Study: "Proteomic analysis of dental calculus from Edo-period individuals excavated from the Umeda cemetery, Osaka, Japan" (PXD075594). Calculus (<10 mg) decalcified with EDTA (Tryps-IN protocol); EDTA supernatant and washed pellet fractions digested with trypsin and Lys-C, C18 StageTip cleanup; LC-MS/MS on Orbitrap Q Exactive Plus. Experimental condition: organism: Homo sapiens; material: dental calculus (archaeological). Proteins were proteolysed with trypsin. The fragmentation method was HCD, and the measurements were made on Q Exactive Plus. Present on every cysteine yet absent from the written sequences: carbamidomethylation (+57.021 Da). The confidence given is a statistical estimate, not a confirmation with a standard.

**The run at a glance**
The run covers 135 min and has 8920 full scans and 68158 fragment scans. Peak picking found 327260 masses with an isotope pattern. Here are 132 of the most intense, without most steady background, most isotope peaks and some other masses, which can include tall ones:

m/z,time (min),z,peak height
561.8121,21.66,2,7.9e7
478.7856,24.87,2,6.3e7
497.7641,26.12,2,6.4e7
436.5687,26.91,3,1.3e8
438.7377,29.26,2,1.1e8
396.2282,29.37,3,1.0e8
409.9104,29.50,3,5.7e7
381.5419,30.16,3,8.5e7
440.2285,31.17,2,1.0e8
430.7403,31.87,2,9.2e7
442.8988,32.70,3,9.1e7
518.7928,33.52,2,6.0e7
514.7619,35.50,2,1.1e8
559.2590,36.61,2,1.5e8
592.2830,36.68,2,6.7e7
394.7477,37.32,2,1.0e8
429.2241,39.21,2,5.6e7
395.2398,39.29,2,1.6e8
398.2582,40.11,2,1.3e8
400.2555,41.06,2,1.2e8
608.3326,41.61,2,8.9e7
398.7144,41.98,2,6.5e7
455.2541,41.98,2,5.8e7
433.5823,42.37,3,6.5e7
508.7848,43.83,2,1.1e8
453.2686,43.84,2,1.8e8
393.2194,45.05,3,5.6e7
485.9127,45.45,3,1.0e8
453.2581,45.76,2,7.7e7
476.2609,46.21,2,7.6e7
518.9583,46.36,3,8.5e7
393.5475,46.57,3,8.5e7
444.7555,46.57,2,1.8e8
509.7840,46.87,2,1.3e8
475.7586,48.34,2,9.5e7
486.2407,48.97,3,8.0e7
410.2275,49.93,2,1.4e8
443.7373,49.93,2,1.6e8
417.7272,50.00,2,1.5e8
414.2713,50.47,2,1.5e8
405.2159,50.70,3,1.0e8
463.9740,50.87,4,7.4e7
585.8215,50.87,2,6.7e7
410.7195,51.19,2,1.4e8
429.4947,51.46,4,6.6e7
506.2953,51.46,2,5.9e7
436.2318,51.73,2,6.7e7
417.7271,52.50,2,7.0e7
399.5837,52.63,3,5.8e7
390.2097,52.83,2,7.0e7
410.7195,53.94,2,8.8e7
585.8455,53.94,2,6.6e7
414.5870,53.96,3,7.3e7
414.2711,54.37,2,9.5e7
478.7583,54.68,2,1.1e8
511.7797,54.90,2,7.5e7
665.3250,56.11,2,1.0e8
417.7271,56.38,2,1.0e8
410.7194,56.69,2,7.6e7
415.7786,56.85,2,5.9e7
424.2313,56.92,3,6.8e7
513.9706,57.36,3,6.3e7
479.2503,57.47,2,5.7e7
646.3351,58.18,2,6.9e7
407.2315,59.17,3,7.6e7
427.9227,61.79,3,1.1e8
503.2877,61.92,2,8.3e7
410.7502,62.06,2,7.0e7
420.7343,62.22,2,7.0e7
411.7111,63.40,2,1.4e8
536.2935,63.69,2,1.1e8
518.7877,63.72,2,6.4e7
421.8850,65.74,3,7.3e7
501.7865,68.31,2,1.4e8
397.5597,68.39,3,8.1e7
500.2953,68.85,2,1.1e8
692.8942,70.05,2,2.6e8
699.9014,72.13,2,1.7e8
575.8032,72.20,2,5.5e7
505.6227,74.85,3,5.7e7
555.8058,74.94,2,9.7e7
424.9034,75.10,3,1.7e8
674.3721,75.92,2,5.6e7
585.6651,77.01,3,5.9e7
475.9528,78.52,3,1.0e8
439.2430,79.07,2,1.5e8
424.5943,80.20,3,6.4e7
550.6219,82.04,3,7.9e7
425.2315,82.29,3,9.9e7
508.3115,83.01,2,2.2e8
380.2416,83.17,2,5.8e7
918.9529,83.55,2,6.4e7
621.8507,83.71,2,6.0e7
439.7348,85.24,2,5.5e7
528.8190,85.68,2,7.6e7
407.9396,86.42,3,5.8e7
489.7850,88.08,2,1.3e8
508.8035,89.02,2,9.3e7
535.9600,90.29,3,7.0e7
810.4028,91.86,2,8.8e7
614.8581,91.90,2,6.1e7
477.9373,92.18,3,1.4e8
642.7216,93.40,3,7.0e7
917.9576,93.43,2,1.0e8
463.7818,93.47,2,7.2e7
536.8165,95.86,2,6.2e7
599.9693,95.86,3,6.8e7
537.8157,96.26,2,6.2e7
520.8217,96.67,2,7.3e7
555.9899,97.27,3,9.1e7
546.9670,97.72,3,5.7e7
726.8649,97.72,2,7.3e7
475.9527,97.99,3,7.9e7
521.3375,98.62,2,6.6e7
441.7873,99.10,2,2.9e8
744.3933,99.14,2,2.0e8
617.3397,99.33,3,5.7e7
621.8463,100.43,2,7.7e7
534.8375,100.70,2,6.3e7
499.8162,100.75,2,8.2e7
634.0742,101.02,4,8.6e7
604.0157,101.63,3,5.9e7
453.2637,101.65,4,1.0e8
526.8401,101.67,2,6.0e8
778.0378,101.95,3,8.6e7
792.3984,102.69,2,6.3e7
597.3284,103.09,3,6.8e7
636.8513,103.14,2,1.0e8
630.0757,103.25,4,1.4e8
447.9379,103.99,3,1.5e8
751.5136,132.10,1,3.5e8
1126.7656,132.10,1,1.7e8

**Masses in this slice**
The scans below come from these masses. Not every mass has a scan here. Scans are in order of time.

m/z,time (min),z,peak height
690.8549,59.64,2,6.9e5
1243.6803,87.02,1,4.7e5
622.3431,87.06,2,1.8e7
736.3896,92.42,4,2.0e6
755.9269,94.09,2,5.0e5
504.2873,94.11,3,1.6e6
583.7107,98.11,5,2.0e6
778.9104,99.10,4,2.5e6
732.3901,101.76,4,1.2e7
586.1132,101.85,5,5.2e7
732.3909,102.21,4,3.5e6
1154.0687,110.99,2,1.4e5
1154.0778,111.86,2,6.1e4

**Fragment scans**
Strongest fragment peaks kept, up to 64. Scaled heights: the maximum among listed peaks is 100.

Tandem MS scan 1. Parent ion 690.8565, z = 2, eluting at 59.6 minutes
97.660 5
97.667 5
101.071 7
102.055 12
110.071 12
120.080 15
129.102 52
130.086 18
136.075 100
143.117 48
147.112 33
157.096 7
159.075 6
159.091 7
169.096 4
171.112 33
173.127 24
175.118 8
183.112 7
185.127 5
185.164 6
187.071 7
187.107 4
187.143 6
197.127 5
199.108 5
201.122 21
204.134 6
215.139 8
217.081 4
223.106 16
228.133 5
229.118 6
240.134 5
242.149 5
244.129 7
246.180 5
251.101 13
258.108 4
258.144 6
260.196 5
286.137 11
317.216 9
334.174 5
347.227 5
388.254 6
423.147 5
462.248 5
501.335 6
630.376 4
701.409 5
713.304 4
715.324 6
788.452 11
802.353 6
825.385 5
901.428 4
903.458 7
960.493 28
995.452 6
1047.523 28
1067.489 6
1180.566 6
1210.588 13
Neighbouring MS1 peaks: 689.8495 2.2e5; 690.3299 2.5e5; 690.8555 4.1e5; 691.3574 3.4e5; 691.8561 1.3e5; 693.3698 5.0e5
Assignments: 102.055 = imm(E), 129.102 = y1-H2O, 130.086 = y1-NH3, 136.075 = imm(Y), 143.117 = a2, 147.112 = y1, 159.075 = internal-SA, 171.112 = b2, 185.127 = internal-LA, 223.106 = internal-YS-CO, 242.149 = internal-AAV, 246.180 = y2, 251.101 = internal-YS, 317.216 = y3, 334.174 = b3, 388.254 = y4, 423.147 = internal-YSGD, 501.335 = y5, 630.376 = y6, 701.409 = y7, 788.452 = y8, 960.493 = y10, 1047.523 = y11, 1210.588 = y12
Rank 1: AVYSGDSAELAAVK (confidence 99%)

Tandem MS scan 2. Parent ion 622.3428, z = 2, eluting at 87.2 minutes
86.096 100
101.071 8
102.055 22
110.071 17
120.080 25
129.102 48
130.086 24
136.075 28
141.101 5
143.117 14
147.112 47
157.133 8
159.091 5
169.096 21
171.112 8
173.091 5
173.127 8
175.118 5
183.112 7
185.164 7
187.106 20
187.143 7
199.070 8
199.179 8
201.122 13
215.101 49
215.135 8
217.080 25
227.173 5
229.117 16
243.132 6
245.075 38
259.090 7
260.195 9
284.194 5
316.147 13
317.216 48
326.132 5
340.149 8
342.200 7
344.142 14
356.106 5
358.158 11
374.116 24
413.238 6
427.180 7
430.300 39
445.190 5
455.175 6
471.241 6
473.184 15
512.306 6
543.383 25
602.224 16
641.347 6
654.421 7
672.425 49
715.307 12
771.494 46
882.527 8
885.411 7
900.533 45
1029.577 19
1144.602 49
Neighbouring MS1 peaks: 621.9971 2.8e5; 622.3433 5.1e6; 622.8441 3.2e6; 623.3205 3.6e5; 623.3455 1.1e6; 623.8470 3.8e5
Assignments: 86.096 = imm(L/I), 102.055 = imm(E), 129.102 = y1-H2O, 130.086 = y1-NH3, 143.117 = internal-IG-CO, 147.112 = y1, 171.112 = internal-IG, 187.106 = a2, 199.179 = internal-II-CO, 201.122 = internal-EV-CO, 215.101 = b2, 217.080 = internal-N[+0.9840]E-CO, 227.173 = internal-II, 229.117 = internal-EV, 243.132 = internal-EI, 245.075 = internal-N[+0.9840]E, 259.090 = internal-EE, 260.195 = y2, 284.194 = internal-IIG, 316.147 = a3, 317.216 = y3, 326.132 = b3-H2O, 340.149 = internal-EEV-H2O, 342.200 = internal-VEI, 344.142 = b3, 356.106 = internal-N[+0.9840]EE-H2O, 358.158 = internal-EEV, 374.116 = internal-N[+0.9840]EE, 413.238 = internal-EIIG, 430.300 = y4, 445.190 = a4, 455.175 = b4-H2O, 471.241 = internal-EVEI, 473.184 = b4, 543.383 = y5, 654.421 = y6-H2O, 672.425 = y6, 771.494 = y7, 882.527 = y8-H2O, 900.533 = y8, 1029.577 = y9, 1144.602 = y10
Rank 1: VN[+0.9840]EEVEIIGIK (confidence 99%)

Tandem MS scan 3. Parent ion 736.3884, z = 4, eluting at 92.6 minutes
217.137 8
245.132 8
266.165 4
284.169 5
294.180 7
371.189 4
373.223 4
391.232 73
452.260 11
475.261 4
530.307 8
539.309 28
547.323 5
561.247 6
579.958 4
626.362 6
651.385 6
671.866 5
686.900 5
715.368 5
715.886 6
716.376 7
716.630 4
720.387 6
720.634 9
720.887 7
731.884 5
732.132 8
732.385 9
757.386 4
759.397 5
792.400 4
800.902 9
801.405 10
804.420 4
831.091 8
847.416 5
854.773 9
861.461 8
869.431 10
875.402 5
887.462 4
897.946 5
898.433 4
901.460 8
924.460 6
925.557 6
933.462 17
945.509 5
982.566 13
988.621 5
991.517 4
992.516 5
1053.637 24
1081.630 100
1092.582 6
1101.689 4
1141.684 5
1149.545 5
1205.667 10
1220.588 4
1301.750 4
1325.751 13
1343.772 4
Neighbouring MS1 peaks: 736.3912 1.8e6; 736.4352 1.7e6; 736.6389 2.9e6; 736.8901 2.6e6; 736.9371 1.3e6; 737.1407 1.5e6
Assignments: 284.169 = y2, 452.260 = y4, 530.307 = y9-H2O 2+, 539.309 = y9 2+, 579.958 = y15 3+, 671.866 = b12 2+, 720.387 = parent-CH4SO 4+, 720.634 = parent-CH4SO 4+ M+1, 720.887 = parent-CH4SO 4+ M+2, 731.884 = parent-H2O 4+, 732.132 = parent-NH3 4+, 732.385 = parent-NH3 4+ M+1, 757.386 = y13 2+, 800.902 = y14 2+, 801.405 = y14 2+ M+1, 831.091 = b22 3+, 854.773 = b23 3+, 869.431 = y15 2+, 924.460 = b17-H2O 2+, 933.462 = b17 2+, 1205.667 = b11
Rank 1: FGIVR[+14.0157]GIM[+15.9949]TTVHSYTGDQRILDAPHK (confidence 30%)

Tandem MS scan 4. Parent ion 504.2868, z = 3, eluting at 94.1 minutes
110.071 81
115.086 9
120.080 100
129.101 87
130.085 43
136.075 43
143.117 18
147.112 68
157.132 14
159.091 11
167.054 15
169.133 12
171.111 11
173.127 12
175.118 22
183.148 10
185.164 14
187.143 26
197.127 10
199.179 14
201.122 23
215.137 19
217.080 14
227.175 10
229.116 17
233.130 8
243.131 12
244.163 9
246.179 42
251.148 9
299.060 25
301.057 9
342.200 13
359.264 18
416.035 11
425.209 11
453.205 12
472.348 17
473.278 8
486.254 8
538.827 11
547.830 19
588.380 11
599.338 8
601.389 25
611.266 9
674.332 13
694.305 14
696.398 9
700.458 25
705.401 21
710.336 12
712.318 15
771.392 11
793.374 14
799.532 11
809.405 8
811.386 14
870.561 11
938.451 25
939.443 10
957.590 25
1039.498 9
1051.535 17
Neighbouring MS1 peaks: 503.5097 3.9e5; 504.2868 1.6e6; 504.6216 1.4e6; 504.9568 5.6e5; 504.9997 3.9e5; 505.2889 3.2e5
Assignments: 110.071 = imm(H), 129.101 = y1-H2O, 130.085 = y1-NH3, 147.112 = y1, 217.080 = b2, 246.179 = y2, 342.200 = internal-VEI, 359.264 = y3, 425.209 = internal-SLHS, 453.205 = internal-DSLH, 472.348 = y4, 538.827 = y10-H2O 2+, 547.830 = y10 2+, 601.389 = y5, 694.305 = b7-H2O, 696.398 = y13-H2O 2+, 700.458 = y6, 705.401 = y13 2+, 712.318 = b7, 793.374 = b8-H2O, 799.532 = y7, 811.386 = b8, 870.561 = y8, 957.590 = y9, 1039.498 = b10
Rank 1: TDSLHSAVVEIIVK (confidence 99%)

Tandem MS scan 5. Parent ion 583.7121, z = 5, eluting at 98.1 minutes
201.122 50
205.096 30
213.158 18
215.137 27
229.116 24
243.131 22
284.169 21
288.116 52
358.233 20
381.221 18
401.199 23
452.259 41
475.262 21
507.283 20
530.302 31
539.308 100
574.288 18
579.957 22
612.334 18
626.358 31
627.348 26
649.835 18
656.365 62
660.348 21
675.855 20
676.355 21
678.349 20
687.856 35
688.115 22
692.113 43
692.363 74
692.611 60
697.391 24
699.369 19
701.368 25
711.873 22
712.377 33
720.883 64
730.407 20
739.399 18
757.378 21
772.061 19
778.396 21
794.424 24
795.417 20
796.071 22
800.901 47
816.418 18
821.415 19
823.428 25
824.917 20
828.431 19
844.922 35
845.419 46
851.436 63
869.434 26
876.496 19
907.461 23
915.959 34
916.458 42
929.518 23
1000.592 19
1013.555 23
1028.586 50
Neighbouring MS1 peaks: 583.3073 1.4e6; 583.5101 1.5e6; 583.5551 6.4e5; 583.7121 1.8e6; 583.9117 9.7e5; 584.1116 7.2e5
Assignments: 205.096 = b2, 284.169 = y2, 381.221 = y3, 452.259 = y4, 530.302 = y9-H2O 2+, 539.308 = y9 2+, 579.957 = y15 3+, 675.855 = y12 2+, 676.355 = y12 2+ M+1, 800.901 = y14 2+, 823.428 = b15-H2O 2+, 869.434 = y15 2+
Rank 1: FGIVRGIMTTVHSYTGDQRILDAPHK with an M+2 precursor (confidence 90%)

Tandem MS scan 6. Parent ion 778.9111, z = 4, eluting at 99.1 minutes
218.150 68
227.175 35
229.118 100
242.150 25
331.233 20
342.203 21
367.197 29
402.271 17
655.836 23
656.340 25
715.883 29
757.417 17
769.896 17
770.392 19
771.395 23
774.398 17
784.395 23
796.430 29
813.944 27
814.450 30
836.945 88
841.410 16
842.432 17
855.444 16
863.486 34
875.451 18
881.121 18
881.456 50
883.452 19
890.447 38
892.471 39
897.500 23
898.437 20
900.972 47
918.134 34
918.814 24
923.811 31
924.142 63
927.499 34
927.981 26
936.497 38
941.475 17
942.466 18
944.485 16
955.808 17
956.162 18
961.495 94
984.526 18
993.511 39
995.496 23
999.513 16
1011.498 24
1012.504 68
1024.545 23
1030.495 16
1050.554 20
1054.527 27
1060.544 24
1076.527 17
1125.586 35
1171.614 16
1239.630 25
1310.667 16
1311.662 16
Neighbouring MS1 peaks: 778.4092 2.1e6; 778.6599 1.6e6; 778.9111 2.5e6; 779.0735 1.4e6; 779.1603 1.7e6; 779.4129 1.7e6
Assignments: no assignments
Rank 1: no reliable match

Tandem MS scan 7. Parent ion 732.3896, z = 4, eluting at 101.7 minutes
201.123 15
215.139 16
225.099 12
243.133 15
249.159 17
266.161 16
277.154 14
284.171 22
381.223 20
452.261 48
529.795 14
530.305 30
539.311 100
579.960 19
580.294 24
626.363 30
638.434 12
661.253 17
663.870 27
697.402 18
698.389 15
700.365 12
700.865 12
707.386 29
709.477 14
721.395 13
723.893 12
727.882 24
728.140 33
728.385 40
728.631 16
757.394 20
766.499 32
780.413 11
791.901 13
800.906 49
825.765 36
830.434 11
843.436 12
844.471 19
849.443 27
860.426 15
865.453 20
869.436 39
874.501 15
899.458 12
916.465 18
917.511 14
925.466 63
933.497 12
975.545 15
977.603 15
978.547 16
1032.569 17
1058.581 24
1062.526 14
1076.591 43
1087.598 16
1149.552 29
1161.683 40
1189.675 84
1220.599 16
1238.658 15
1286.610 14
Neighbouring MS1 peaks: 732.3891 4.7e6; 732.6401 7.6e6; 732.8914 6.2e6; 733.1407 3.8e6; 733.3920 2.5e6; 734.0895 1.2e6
Assignments: no assignments
Rank 1: no peptide assigned

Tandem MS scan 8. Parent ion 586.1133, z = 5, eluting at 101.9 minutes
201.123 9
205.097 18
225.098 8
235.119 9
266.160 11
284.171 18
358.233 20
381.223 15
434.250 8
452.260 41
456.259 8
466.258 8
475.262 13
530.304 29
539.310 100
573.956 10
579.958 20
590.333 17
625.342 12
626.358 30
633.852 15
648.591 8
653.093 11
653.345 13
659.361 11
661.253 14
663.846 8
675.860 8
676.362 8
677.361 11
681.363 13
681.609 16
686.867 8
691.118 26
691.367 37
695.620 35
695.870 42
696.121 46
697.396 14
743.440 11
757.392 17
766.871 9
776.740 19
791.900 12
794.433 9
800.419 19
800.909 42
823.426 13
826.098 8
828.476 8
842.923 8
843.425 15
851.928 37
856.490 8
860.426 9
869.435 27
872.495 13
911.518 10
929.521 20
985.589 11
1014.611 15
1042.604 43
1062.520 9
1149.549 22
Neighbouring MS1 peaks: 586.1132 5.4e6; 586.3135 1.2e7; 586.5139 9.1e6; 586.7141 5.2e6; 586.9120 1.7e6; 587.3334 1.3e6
Assignments: 205.097 = b2, 266.160 = y2-H2O, 284.171 = y2, 381.223 = y3, 434.250 = y4-H2O, 452.260 = y4, 530.304 = y9-H2O 2+, 539.310 = y9 2+, 579.958 = y15 3+, 675.860 = y12 2+, 676.362 = y12 2+ M+1, 757.392 = y13 2+, 791.900 = y14-H2O 2+, 800.909 = y14 2+, 860.426 = y15-H2O 2+, 869.435 = y15 2+
Rank 1: FGIVR[+14.0157]GIMTTVHSYTGDQRILDAPHK (confidence 30%)

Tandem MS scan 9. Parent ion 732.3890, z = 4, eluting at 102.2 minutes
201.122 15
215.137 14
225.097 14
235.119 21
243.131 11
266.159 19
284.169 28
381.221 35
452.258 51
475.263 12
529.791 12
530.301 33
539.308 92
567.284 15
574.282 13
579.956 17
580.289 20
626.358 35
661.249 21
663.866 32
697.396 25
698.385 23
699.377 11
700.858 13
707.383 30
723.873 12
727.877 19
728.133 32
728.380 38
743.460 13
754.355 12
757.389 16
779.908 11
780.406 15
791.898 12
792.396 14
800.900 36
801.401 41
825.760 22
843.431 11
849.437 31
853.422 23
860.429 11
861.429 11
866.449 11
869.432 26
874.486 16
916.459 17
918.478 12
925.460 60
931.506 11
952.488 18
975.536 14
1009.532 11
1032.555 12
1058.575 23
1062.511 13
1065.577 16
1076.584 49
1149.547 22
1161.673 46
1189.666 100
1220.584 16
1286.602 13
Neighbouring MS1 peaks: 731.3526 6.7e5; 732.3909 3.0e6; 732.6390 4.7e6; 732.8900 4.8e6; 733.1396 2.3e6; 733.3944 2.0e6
Assignments: no assignments
Rank 1: unassigned

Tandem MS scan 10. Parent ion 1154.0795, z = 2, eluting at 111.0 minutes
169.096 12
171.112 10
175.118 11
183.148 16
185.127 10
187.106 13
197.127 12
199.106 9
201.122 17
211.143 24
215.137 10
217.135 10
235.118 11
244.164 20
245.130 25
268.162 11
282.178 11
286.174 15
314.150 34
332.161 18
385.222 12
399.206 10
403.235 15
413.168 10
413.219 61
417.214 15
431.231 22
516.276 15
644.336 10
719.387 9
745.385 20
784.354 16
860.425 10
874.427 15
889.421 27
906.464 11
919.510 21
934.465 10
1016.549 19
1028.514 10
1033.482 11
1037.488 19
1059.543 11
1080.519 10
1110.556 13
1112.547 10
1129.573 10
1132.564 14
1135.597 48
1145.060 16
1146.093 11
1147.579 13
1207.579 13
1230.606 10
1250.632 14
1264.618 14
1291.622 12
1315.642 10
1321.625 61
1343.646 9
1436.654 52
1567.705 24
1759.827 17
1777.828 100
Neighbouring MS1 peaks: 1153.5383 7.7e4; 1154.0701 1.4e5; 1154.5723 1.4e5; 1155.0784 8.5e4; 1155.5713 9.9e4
Assignments: 169.096 = internal-AP, 171.112 = internal-GL, 183.148 = internal-PL-CO, 187.106 = internal-SV, 197.127 = internal-VP, 201.122 = internal-LS, 211.143 = internal-PL, 217.135 = a2, 244.164 = y2, 245.130 = b2, 268.162 = internal-SVV-H2O, 286.174 = internal-SVV, 314.150 = b3-H2O, 332.161 = b3, 403.235 = a4, 413.219 = b4-H2O, 431.231 = b4, 516.276 = y6, 644.336 = y8, 745.385 = y9, 784.354 = y17 2+, 874.427 = y10, 889.421 = y19 2+, 1037.488 = y11, 1132.564 = y12-H2O, 1145.060 = parent-H2O 2+, 1207.579 = y13, 1264.618 = y14, 1321.625 = y15, 1436.654 = y16, 1567.705 = y17, 1759.827 = y19-H2O, 1777.828 = y19
Rank 1: MLSVVPLMN[+0.9840]GGGLYETGAGGSAPK (confidence 90%)

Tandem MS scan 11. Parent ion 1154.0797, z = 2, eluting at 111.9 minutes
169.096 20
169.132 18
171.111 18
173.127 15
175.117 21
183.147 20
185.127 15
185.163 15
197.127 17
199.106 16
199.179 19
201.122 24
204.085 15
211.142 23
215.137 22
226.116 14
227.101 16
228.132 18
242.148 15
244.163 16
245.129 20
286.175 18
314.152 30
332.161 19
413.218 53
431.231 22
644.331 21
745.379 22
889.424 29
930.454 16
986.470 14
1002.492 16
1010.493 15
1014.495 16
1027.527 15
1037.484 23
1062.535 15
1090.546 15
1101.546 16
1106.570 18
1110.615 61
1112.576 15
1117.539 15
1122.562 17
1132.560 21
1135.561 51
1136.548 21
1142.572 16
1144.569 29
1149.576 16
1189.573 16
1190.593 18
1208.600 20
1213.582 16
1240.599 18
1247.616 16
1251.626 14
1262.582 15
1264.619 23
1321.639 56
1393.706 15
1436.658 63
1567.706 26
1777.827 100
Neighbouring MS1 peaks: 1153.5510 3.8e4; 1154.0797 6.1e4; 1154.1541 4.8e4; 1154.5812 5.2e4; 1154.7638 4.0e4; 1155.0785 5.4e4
Same precursor as scan 10. The peaks in common include that scan's y9, y11, y14, y15, y16, y17, y19 and y19 2+.
Assignments: 228.132 = internal-GGL, 244.163 = y2, 245.129 = b2, 286.175 = internal-SVV, 314.152 = b3-H2O, 332.161 = b3, 413.218 = b4-H2O, 431.231 = b4, 644.331 = y8, 745.379 = y9, 889.424 = y19 2+, 930.454 = y20-NH3 2+, 1037.484 = y11, 1132.560 = y12-H2O, 1189.573 = y13-H2O, 1264.619 = y14, 1321.639 = y15, 1436.658 = y16, 1567.706 = y17, 1777.827 = y19
Rank 1: MLSVVPLMN[+0.9840]GGGLYETGAGGSAPK (confidence 90%)

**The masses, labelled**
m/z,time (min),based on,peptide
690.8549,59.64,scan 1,AVYSGDSAELAAVK
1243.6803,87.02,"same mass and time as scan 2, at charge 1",VN[+0.9840]EEVEIIGIK
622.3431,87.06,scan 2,VN[+0.9840]EEVEIIGIK
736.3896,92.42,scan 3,FGIVR[+14.0157]GIM[+15.9949]TTVHSYTGDQRILDAPHK (only a guess)
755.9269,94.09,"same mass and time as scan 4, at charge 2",TDSLHSAVVEIIVK
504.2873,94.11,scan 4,TDSLHSAVVEIIVK
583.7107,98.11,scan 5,FGIVRGIMTTVHSYTGDQRILDAPHK with an M+2 precursor
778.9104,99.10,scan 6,no label
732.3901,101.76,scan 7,no label
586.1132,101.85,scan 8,FGIVR[+14.0157]GIMTTVHSYTGDQRILDAPHK (only a guess)
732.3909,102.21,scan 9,no label
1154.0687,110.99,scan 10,MLSVVPLMN[+0.9840]GGGLYETGAGGSAPK
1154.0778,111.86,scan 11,MLSVVPLMN[+0.9840]GGGLYETGAGGSAPK